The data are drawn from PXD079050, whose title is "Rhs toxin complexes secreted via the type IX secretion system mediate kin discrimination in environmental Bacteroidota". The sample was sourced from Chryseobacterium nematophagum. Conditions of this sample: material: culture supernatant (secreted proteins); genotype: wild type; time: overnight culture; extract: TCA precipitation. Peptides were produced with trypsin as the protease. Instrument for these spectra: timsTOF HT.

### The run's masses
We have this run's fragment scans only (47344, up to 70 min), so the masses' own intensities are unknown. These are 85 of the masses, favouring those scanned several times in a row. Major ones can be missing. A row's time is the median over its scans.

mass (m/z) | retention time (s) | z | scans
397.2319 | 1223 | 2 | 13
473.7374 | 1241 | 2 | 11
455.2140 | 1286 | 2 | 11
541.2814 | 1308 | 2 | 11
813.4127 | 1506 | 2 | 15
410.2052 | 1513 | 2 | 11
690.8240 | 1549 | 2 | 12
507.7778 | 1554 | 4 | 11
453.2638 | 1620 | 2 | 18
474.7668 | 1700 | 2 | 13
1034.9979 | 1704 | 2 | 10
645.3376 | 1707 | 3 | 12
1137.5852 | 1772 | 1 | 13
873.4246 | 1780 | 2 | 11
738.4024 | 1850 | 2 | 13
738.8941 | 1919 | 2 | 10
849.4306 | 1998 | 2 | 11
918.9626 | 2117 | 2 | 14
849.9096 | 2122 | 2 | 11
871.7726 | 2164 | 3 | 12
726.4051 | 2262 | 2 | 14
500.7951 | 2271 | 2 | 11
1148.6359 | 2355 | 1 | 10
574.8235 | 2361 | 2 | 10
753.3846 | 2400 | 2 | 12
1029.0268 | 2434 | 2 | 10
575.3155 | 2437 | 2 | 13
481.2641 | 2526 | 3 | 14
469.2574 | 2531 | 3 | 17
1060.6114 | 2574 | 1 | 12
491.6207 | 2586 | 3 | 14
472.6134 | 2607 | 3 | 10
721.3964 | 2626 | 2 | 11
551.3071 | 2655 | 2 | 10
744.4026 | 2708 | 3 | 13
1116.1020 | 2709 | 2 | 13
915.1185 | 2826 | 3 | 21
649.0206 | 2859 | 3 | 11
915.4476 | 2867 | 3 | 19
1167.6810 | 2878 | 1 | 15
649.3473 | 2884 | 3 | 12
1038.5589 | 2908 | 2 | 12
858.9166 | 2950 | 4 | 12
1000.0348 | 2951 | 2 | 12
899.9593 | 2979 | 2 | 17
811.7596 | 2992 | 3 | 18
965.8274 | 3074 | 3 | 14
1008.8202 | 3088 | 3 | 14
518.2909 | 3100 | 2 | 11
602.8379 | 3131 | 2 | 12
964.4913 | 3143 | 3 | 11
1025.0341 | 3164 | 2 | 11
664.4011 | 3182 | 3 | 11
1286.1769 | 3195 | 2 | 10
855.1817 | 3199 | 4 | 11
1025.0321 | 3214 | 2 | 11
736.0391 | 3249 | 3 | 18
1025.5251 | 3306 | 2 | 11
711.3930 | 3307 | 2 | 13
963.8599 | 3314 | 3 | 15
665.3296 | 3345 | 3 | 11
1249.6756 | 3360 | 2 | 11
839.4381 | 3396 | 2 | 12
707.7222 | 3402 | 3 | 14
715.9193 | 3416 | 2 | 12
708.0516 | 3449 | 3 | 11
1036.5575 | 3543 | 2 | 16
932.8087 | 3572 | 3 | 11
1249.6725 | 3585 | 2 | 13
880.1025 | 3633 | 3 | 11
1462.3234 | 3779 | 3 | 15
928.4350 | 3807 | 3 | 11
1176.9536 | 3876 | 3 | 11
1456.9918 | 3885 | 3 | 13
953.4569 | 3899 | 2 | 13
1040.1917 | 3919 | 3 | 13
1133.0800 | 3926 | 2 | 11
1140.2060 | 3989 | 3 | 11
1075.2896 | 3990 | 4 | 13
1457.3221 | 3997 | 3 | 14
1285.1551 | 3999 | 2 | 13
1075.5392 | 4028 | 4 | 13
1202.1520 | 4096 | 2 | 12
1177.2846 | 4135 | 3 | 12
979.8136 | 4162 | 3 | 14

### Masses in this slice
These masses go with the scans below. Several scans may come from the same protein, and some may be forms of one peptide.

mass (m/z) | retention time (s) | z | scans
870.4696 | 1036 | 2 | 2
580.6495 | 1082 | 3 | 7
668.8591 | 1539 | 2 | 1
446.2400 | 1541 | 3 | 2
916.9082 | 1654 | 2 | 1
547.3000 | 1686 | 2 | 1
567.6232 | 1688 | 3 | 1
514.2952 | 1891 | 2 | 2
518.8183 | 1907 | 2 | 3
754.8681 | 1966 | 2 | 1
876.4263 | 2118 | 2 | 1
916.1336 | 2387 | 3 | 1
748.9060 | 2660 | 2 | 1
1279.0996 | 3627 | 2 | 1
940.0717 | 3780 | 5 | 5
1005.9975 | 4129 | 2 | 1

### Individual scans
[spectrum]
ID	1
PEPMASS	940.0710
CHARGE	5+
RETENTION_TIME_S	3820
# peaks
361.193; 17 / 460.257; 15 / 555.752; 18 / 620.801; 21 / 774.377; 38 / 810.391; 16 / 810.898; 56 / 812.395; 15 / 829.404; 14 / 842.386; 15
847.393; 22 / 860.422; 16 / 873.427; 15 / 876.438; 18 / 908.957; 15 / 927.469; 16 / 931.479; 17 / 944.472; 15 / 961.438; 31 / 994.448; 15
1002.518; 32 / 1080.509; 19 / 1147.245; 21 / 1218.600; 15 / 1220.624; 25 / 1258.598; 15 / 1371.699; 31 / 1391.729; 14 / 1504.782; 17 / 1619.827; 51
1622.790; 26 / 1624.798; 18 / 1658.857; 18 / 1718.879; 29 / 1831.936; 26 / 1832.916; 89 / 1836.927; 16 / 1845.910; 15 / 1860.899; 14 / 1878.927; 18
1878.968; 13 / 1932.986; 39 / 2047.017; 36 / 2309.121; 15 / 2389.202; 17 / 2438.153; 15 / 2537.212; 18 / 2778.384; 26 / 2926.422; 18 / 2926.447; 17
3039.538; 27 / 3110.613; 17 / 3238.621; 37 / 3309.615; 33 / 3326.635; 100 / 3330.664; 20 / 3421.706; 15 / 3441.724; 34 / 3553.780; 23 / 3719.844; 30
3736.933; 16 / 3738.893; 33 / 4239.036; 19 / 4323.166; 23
What each peak is: none made
Best candidate: none found

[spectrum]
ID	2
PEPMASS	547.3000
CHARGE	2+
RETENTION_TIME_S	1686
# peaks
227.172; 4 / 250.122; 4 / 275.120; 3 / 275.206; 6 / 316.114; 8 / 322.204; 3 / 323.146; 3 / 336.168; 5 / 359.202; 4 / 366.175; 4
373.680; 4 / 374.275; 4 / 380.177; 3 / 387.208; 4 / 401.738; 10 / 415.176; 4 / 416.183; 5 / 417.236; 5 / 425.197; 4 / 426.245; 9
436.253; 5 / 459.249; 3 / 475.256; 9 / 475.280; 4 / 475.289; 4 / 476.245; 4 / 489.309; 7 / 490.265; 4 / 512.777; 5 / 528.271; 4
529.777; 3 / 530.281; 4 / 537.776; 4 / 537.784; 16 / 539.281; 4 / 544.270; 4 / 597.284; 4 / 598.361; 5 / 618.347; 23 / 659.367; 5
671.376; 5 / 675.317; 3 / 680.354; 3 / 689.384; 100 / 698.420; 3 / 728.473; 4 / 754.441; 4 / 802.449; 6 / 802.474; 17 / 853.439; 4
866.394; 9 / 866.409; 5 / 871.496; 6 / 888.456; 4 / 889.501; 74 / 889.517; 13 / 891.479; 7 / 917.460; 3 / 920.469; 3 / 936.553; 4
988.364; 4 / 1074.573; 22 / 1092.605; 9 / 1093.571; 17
What each peak is:
* 275.21 = y2 +KK
* 374.28 = y3 +V
* 489.31 = y4 +D
* 618.35 = y5 +E
* 689.38 = y6 +A
* 802.47 = y7 +L
* 401.74 = y7++
* 889.50 = y8 +S
* 476.25 = b5
* 671.38 = y6-H2O
* 871.50 = y8-H2O
* 436.25 = y8-H2O++
* 387.21 = b4-H2O
* 316.11 = int. AED
Best candidate: GFSLAEDVKK
Estimated probability: 99%
Protein: DNA-binding response regulator (D1631_02335, A0A3M7LH95)

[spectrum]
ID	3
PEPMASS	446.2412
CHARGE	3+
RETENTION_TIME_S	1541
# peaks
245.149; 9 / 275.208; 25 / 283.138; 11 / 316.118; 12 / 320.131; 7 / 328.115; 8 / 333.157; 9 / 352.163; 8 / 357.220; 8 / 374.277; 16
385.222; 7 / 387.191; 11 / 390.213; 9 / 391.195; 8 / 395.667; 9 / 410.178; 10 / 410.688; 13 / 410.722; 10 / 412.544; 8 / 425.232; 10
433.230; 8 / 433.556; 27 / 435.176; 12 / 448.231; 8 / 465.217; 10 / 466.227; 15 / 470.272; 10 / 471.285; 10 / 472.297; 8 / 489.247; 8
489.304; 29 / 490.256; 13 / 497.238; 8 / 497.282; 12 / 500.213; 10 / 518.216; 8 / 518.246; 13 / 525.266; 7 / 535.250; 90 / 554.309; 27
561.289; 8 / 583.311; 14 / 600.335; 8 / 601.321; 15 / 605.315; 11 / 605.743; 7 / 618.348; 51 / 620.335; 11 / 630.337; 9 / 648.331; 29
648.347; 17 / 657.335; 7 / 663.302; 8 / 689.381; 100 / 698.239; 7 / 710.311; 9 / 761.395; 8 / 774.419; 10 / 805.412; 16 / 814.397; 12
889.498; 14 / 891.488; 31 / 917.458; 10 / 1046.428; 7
Against scan 2, this peptide measures about 243.12 Da heavier. Shared peaks include that scan's y2, y3, y4, y5, y6 and y8.
What each peak is:
* 275.21 = y2 +KK
* 374.28 = y3 +V
* 489.30 = y4 +D
* 618.35 = y5 +E
* 689.38 = y6 +A
* 889.50 = y8 +SL
* 535.25 = b5
* 648.33 = b6 +L
* 471.29 = y4-H2O
* 600.34 = y5-H2O
* 601.32 = y5-NH3
* 283.14 = b3-H2O
* 518.22 = b5-NH3
* 620.34 = a6
Best candidate: KDGFSLAEDVKK
Estimated probability: 99%
Protein: DNA-binding response regulator (D1631_02335, A0A3M7LH95)

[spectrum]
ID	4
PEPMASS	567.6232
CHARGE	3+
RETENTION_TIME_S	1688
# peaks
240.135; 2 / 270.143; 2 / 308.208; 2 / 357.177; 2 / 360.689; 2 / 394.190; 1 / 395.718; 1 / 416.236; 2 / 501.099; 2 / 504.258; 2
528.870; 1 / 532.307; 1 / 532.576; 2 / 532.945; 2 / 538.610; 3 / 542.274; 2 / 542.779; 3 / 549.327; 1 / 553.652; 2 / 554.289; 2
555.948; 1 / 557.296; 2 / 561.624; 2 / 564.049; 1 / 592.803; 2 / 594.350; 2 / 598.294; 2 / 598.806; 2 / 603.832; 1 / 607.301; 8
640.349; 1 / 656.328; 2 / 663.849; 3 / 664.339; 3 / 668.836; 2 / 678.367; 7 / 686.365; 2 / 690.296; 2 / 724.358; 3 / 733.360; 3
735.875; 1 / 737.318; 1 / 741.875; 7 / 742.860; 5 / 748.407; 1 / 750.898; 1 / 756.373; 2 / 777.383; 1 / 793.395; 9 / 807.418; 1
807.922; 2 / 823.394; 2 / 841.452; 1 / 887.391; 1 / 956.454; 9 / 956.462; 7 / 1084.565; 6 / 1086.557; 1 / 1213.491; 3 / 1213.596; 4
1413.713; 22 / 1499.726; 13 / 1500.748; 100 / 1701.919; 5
What each peak is:
* 678.37 = y5
* 793.40 = y6 +D
* 956.46 = y7 +Y
* 1084.57 = y8 +K
* 542.78 = y8++
* 1213.60 = y9 +E
* 607.30 = y9++
* 663.85 = y10++ +I
* 1413.71 = y11 +S
* 1500.75 = y12 +S
* 807.42 = y13++ +L
* 598.29 = y9-H2O++
* 741.88 = y12-H2O++
* 270.14 = b3-H2O
* 357.18 = b4-H2O
* 561.62 = precursor-H2O+++
* 504.26 = int. FNNK
* 807.92 = y13++ isotope
Best candidate: SLSSIEKYDFNNKR
Estimated probability: 99%
Protein: RHS repeat protein (D1632_05405, A0A3M7LE61)

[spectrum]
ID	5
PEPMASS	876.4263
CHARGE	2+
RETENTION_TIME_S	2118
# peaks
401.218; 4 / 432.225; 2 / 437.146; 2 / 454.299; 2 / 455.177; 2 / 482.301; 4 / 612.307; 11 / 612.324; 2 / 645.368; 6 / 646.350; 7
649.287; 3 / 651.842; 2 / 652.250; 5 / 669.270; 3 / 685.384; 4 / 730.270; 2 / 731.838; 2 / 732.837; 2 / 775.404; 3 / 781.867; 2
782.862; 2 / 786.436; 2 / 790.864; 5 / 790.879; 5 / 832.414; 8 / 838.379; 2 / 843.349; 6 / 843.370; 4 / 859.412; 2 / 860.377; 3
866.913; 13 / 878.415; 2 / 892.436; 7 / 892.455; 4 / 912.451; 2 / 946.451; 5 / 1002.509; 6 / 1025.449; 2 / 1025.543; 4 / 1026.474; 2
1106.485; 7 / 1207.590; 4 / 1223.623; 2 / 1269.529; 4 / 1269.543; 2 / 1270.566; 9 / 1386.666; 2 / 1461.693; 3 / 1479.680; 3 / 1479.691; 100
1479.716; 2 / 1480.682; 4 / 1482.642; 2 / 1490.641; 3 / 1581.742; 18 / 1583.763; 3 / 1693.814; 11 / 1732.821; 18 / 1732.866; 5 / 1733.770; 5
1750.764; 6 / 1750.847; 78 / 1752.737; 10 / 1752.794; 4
What each peak is:
* 432.23 = y3 +EQR
* 646.35 = y5 +TL
* 775.40 = y6 +E
* 832.41 = y7 +G
* 946.45 = y8 +N
* 1106.49 = y9 +C(cam)
* 1269.54 = y10 +Y
* 1479.69 = y12 +PI
* 790.88 = y13++ +T
* 1693.81 = y14 +L
* 482.30 = b5
* 645.37 = b6 +Y
* 1461.69 = y12-H2O
* 731.84 = y12-NH3++
* 781.87 = y13-H2O++
* 454.30 = a5
* 866.91 = precursor-H2O++
* 1750.85 = precursor
* 1480.68 = y12 isotope
Best candidate: GLTPIYC(cam)NGETLEQR with an M+1 precursor
Estimated probability: 90%
Protein: Triosephosphate isomerase (tpiA, A0A3M7L7U7)

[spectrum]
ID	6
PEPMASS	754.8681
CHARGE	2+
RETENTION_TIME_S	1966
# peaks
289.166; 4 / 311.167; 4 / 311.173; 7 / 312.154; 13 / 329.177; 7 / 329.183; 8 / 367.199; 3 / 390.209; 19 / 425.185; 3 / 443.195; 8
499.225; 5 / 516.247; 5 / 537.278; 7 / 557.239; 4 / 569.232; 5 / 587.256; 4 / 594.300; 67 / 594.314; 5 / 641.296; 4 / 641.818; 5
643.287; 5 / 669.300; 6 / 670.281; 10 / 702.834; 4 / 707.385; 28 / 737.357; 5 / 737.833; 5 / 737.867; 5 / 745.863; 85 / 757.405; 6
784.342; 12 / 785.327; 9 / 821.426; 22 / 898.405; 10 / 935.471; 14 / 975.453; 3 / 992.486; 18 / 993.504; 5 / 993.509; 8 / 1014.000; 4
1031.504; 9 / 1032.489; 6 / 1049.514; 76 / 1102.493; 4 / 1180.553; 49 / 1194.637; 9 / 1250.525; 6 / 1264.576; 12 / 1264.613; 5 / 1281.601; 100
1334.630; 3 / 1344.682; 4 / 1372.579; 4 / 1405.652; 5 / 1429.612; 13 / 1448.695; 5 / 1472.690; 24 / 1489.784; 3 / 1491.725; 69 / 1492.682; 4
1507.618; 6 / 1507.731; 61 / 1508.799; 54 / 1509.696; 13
What each peak is:
* 289.17 = y3 +GGR
* 390.21 = y4 +T
* 537.28 = y5 +F
* 594.30 = y6 +G
* 707.39 = y7 +L
* 821.43 = y8 +N
* 935.47 = y9 +N
* 992.49 = y10 +G
* 1049.51 = y11 +G
* 1180.55 = y12 +M
* 1281.60 = y13 +T
* 329.18 = b3 +QVT
* 1334.63 = b14
* 1031.50 = y11-H2O
* 1032.49 = y11-NH3
* 1264.58 = y13-NH3
* 311.17 = b3-H2O
* 312.15 = b3-NH3
* 443.20 = b4-NH3
* 557.24 = b6-NH3
* 784.34 = b8-H2O
* 785.33 = b8-NH3
* 898.41 = b9-NH3
* 1102.49 = b11-NH3
* 745.86 = precursor-H2O++
Best candidate: QVTMGGNNLGFTGGR
Estimated probability: 99%
Protein: Uncharacterized protein (D1632_06135, A0A3M7LCP1)

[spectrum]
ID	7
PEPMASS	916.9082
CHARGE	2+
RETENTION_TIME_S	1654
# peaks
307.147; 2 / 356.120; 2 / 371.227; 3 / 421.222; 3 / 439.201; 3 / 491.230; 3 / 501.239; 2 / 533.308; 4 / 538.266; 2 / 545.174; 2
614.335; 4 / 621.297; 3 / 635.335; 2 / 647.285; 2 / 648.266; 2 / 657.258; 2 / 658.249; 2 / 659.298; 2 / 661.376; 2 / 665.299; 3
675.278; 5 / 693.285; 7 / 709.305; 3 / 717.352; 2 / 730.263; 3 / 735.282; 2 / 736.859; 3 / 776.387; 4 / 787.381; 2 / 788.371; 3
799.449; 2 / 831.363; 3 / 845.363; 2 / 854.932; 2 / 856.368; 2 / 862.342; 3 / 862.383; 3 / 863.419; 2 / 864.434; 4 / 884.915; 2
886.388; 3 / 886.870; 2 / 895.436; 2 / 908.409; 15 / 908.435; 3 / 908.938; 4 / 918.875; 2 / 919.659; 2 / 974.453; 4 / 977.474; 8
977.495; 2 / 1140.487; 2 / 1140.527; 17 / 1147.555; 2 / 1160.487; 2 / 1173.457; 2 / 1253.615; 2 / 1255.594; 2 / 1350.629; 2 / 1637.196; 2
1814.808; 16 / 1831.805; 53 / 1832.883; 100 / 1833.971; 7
What each peak is:
* 533.31 = y5
* 776.39 = y8 +DGA
* 863.42 = y9 +S
* 977.47 = y10 +N
* 1140.53 = y11 +Y
* 1253.62 = y12 +I
* 693.29 = b7
* 1350.63 = y13-NH3
* 675.28 = b7-H2O
Best candidate: M(ox)GSSSNIYNSDGALSGTR
Estimated probability: 90%
Protein: Uncharacterized protein (D1632_06135, A0A3M7LCP1)

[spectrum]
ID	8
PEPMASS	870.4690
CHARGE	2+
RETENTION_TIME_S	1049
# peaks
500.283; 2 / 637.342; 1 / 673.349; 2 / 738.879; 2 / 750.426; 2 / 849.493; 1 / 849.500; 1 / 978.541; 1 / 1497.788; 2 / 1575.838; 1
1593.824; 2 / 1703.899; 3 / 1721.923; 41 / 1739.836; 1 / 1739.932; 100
What each peak is:
* 849.49 = y7
* 978.54 = y8 +Q(deam)
* 1497.79 = y13
* 1593.82 = b14
* 738.88 = b13-H2O++
* 1575.84 = b14-H2O
* 1739.93 = precursor
Best candidate: LEYAATLQ(deam)NARVYVK
Estimated probability: 85%
Protein: Thiol-activated cytolysin (D1631_01250, A0A3M7TB83)

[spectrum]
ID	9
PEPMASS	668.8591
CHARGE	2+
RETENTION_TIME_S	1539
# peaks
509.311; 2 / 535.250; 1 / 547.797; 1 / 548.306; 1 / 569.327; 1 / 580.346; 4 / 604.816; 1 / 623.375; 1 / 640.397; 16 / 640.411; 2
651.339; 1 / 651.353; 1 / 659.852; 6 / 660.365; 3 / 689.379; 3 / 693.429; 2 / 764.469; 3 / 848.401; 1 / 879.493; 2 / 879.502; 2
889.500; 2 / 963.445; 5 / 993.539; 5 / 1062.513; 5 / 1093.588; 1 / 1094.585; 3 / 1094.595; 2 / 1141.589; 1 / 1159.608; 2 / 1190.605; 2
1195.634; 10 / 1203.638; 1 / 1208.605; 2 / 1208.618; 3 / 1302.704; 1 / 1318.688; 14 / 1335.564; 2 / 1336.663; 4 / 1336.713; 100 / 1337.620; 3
The same neutral mass as scan 3, at another charge and at about the same time. Shared peaks include that scan's b5, y6 and y8.
What each peak is:
* 689.38 = y6
* 889.50 = y8 +SL
* 1093.59 = y10 +GF
* 1208.62 = y11 +D
* 604.82 = y11++
* 535.25 = b5
* 963.45 = b9
* 1062.51 = b10 +V
* 1190.61 = b11 +K
* 659.85 = precursor-H2O++
* 1336.71 = precursor
Best candidate: KDGFSLAEDVKK
Estimated probability: 90%
Protein: DNA-binding response regulator (D1631_02335, A0A3M7LH95)

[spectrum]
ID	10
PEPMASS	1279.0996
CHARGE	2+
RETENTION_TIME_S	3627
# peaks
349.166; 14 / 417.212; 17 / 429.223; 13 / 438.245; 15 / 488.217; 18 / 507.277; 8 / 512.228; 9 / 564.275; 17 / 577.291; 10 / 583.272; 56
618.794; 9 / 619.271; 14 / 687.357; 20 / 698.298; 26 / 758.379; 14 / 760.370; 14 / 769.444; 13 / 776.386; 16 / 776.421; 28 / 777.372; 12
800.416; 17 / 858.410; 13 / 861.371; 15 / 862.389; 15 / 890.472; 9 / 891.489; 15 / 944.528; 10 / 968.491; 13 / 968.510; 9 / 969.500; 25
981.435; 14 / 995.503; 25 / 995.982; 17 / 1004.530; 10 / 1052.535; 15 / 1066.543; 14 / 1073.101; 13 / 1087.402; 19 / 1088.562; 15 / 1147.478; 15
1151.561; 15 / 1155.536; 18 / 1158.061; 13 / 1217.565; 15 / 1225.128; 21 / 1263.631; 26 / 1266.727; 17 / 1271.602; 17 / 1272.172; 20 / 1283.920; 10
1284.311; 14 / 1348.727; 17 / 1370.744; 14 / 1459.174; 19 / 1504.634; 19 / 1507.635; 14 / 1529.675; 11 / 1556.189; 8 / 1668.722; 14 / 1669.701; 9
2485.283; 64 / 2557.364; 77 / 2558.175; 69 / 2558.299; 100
What each peak is: none made
Best candidate: no confident match

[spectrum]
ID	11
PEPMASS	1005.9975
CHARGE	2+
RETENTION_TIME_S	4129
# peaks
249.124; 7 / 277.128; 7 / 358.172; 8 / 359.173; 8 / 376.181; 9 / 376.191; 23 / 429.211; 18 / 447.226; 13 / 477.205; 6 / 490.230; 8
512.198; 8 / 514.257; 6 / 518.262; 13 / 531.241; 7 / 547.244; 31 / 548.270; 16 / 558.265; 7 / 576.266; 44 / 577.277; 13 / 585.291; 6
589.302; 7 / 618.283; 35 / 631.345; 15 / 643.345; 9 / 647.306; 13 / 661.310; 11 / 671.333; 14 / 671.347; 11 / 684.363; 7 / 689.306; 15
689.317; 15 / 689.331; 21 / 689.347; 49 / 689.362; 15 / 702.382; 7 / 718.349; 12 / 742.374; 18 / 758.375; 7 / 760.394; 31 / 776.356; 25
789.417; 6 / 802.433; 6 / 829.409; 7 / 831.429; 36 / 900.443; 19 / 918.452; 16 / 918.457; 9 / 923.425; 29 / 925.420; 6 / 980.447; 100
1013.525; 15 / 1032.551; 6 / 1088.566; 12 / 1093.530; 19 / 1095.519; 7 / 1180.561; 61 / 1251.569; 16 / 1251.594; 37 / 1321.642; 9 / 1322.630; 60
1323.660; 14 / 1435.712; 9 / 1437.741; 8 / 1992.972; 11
What each peak is:
* 376.18 = y3 +NDK
* 490.23 = y4 +N
* 547.24 = y5 +G
* 618.28 = y6 +A
* 689.32 = y7 +A
* 776.36 = y8 +S
* 923.43 = y9 +F
* 980.45 = y10 +G
* 1093.53 = y11 +L
* 1180.56 = y12 +S
* 1251.59 = y13 +A
* 1322.63 = y14 +A
* 1435.71 = y15 +I
* 718.35 = y15++
* 376.19 = b3 +EFV
* 447.23 = b4 +A
* 576.27 = b5 +E
* 689.35 = b6 +I
* 760.39 = b7 +A
* 831.43 = b8 +A
* 918.46 = b9 +S
* 1088.57 = b11 +LG
* 358.17 = b3-H2O
* 429.21 = b4-H2O
* 558.27 = b5-H2O
* 671.35 = b6-H2O
* 742.37 = b7-H2O
* 900.44 = b9-H2O
* 1013.53 = b10-H2O
* 249.12 = a2
* 548.27 = a5
Best candidate: EFVAEIAASLGFSAAGNNDK
Estimated probability: 99%
Protein: DUF58 domain-containing protein (D1631_07960, A0A3M7LF96)

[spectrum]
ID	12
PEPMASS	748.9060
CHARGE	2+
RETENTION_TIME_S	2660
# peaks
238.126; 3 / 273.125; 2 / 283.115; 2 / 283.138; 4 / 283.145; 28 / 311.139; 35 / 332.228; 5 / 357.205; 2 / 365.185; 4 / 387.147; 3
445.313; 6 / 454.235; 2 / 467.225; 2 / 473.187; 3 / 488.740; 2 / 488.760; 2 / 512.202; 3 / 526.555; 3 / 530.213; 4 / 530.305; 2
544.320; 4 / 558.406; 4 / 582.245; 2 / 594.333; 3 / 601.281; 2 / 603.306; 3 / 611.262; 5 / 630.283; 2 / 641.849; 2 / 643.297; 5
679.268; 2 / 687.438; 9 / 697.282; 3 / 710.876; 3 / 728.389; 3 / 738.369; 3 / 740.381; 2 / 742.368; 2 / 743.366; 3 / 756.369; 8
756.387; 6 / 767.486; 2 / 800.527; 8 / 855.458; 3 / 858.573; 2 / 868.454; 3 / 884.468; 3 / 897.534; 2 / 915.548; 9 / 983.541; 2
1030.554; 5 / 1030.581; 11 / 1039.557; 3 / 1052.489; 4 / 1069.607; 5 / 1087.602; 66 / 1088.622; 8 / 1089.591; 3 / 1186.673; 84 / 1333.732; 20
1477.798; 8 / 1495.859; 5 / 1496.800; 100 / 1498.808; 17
What each peak is:
* 332.23 = y3 +KGK
* 445.31 = y4 +L
* 558.41 = y5 +L
* 687.44 = y6 +E
* 800.53 = y7 +L
* 915.55 = y8 +D
* 1030.58 = y9 +D
* 1087.60 = y10 +G
* 1186.67 = y11 +V
* 1333.73 = y12 +F
* 311.14 = b2 +YF
* 467.23 = b4 +VG
* 582.25 = b5 +D
* 697.28 = b6 +D
* 1052.49 = b9 +LEL
* 897.53 = y8-H2O
* 679.27 = b6-H2O
* 283.15 = a2
* 740.38 = precursor-NH3++
* 1496.80 = precursor
* 473.19 = int. DDLE
Best candidate: YFVGDDLELLKGK
Estimated probability: 99%
Protein: Uncharacterized protein (D1632_15610, A0A3M7L888)

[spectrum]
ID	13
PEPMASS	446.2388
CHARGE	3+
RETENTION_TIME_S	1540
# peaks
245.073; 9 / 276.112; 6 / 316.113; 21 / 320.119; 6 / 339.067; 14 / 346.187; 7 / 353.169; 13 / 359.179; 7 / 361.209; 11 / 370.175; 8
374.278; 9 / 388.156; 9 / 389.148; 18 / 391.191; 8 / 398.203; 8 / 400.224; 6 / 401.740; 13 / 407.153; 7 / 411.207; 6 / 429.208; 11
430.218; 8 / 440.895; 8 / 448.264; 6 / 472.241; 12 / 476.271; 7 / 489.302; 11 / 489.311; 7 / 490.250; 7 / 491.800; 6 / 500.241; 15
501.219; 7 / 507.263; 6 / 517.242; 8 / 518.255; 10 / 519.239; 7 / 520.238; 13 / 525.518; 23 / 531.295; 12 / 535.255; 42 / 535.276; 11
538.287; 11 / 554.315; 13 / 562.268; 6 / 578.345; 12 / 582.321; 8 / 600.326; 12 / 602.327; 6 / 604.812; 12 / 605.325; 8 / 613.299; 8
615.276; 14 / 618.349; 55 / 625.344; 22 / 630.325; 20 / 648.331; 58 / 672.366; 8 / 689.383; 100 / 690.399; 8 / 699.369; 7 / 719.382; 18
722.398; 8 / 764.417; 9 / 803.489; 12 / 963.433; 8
The same precursor as scan 3 and at about the same time. Shared peaks include scan 3's b5, b6, y3, y4, y5 and y6.
What each peak is:
* 374.28 = y3 +VKK
* 489.30 = y4 +D
* 618.35 = y5 +E
* 689.38 = y6 +A
* 401.74 = y7++ +L
* 604.81 = y11++
* 535.26 = b5
* 648.33 = b6 +L
* 719.38 = b7 +A
* 963.43 = b9 +ED
* 600.33 = y5-H2O
* 672.37 = y6-NH3
* 538.29 = y10-H2O++
* 517.24 = b5-H2O
* 630.33 = b6-H2O
* 316.11 = int. AED
* 472.24 = int. EDVK
Best candidate: KDGFSLAEDVKK
Estimated probability: 99%
Protein: DNA-binding response regulator (D1631_02335, A0A3M7LH95)

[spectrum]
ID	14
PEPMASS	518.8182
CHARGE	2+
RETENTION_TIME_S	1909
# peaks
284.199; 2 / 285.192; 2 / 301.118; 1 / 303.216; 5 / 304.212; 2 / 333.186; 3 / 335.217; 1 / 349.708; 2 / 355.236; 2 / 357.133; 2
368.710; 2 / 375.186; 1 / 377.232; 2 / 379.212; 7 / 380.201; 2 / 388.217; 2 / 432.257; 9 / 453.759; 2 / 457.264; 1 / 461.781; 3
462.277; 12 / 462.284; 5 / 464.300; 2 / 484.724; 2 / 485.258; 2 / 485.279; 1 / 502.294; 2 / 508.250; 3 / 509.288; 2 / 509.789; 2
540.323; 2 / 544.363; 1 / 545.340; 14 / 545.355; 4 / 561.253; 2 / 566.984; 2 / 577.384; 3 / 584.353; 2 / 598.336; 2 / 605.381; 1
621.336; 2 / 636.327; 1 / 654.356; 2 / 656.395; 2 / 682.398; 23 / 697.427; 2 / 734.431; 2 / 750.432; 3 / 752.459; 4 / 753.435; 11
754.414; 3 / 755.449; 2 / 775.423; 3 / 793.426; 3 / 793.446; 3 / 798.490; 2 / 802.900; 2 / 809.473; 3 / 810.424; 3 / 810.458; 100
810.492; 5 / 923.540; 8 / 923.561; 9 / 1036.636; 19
What each peak is:
* 303.22 = y2 +RK
* 682.40 = y5 +EHI
* 753.44 = y6 +A
* 923.54 = y7 +K(ac)
* 462.28 = y7++
* 284.20 = b2 +LK(ac)
* 355.24 = b3 +A
* 621.34 = b5 +EH
* 734.43 = b6 +I
* 333.19 = y5-NH3++
* 368.71 = y6-NH3++
* 453.76 = y7-NH3++
* 1036.64 = precursor
* 508.25 = int. K(ac)AEH
Best candidate: LK(ac)AEHIRK
Estimated probability: 85%
Other possibilities: (ac)-LKAEHIRK (10%)
Protein: ATP-binding cassette domain-containing protein (D1632_06780, A0A3M7L9C1)

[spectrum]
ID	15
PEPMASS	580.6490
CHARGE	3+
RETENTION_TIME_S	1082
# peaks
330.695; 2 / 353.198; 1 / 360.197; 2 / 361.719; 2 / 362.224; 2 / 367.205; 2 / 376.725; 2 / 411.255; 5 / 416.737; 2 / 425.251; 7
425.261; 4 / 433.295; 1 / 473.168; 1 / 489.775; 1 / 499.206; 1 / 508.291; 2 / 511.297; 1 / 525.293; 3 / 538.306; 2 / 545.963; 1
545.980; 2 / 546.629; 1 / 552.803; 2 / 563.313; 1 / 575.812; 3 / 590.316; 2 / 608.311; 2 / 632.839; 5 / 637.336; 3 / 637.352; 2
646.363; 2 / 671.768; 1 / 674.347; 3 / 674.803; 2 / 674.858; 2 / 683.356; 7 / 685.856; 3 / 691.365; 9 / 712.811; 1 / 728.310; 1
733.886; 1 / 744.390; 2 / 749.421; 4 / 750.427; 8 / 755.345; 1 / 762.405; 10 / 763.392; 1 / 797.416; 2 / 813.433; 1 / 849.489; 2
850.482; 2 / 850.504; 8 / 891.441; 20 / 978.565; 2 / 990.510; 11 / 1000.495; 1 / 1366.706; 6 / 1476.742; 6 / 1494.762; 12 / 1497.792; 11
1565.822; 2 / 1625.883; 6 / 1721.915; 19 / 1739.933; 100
What each peak is: none made
Best candidate: not identified

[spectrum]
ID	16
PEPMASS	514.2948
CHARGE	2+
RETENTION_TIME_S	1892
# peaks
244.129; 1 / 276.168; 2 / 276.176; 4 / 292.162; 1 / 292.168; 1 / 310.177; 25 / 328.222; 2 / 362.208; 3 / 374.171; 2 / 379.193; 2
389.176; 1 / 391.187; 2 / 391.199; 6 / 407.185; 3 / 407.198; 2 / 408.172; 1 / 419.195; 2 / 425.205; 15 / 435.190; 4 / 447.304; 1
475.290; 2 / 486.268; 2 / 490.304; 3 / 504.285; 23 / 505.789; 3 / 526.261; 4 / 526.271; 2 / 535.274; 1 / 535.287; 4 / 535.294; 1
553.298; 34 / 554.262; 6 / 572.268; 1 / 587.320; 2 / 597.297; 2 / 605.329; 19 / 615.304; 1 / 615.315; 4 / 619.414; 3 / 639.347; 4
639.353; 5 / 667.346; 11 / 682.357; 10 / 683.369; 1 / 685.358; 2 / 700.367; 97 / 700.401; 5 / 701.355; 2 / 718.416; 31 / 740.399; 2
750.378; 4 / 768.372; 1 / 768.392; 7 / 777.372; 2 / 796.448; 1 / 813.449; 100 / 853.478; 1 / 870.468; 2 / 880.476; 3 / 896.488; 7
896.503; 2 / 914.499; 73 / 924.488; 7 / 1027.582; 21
What each peak is:
* 310.18 = y2 +YK
* 425.21 = y3 +D
* 526.26 = y4 +T
* 639.35 = y5 +L
* 276.17 = b2 +KF
* 718.42 = b6
* 292.17 = y2-H2O
* 407.20 = y3-H2O
* 408.17 = y3-NH3
* 700.40 = b6-H2O
* 505.79 = precursor-NH3++
* 1027.58 = precursor
Best candidate: KFLLTDYK
Estimated probability: 95%
Protein: Uncharacterized protein (D1632_15610, A0A3M7L888)

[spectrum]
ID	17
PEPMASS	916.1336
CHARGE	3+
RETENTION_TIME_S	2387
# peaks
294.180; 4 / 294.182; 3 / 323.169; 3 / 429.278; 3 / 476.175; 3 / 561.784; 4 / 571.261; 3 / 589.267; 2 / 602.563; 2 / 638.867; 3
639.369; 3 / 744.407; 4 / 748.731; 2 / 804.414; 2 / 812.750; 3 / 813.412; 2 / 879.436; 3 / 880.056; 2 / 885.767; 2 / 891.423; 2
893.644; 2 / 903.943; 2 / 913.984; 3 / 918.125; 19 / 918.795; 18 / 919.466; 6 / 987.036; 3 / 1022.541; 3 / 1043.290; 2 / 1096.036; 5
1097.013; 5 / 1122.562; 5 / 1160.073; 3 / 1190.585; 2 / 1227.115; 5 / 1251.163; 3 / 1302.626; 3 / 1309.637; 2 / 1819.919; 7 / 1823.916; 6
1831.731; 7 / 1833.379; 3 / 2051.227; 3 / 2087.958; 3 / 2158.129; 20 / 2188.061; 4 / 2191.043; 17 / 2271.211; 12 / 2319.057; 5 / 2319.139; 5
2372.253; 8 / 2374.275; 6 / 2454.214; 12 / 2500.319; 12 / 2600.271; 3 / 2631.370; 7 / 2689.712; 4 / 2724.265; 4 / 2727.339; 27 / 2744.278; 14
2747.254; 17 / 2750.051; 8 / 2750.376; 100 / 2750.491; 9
What each peak is:
* 294.18 = y2 +FK
* 1122.56 = y10
* 561.78 = y10++
* 987.04 = y17++
* 1022.54 = y18++ +A
* 2158.13 = y19 +N
* 2271.21 = y20 +I
* 2372.25 = y21 +T
* 2500.32 = y22 +Q
* 2631.37 = y23 +M
* 476.18 = b4
* 589.27 = b5 +I
* 1227.12 = b22++
* 2600.27 = b23 +F
* 879.44 = y8-NH3
* 571.26 = b5-H2O
* 804.41 = b14-NH3++
Best candidate: DMQTINANRPQINKPELSSLSDFK
Estimated probability: 90%
Protein: RHS repeat protein (D1632_05405, A0A3M7LE61)

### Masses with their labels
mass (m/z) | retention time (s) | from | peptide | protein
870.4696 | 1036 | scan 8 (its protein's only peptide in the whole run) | LEYAATLQ(deam)NARVYVK | Thiol-activated cytolysin (A0A3M7TB83) (rests on one peptide)
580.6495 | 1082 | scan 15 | no label | -
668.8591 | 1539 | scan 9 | KDGFSLAEDVKK | DNA-binding response regulator (A0A3M7LH95)
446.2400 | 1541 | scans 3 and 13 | KDGFSLAEDVKK | DNA-binding response regulator (A0A3M7LH95)
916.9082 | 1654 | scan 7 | M(ox)GSSSNIYNSDGALSGTR | Uncharacterized protein (A0A3M7LCP1)
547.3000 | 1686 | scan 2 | GFSLAEDVKK | DNA-binding response regulator (A0A3M7LH95)
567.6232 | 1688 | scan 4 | SLSSIEKYDFNNKR | RHS repeat protein (A0A3M7LE61)
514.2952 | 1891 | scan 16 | KFLLTDYK | Uncharacterized protein (A0A3M7L888)
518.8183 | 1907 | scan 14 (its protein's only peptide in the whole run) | LK(ac)AEHIRK (site uncertain) | ATP-binding cassette domain-containing protein (A0A3M7L9C1) (rests on one peptide)
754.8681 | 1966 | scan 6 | QVTMGGNNLGFTGGR | Uncharacterized protein (A0A3M7LCP1)
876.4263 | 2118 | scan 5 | GLTPIYC(cam)NGETLEQR with an M+1 precursor | tpiA
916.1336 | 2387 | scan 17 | DMQTINANRPQINKPELSSLSDFK | RHS repeat protein (A0A3M7LE61)
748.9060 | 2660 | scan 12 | YFVGDDLELLKGK | Uncharacterized protein (A0A3M7L888)
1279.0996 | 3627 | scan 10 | no label | -
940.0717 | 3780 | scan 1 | no label | -
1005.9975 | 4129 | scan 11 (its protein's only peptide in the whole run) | EFVAEIAASLGFSAAGNNDK | DUF58 domain-containing protein (A0A3M7LF96) (rests on one peptide)

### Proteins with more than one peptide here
- Scans 2, 3, 9 and 13: 2 peptides of DNA-binding response regulator (D1631_02335, A0A3M7LH95). These scans cover residues 59-70 of its 228 residues.
- Scans 4 and 17: 2 peptides of RHS repeat protein (D1632_05405, A0A3M7LE61). These scans cover residues 27-50 and 454-467 of its 1088 residues.
- Scans 6 and 7: 2 peptides of Uncharacterized protein (D1632_06135, A0A3M7LCP1). These scans cover residues 110-142 of its 376 residues.
- Scans 12 and 16: 2 peptides of Uncharacterized protein (D1632_15610, A0A3M7L888). These scans cover residues 29-41 and 90-97 of its 273 residues.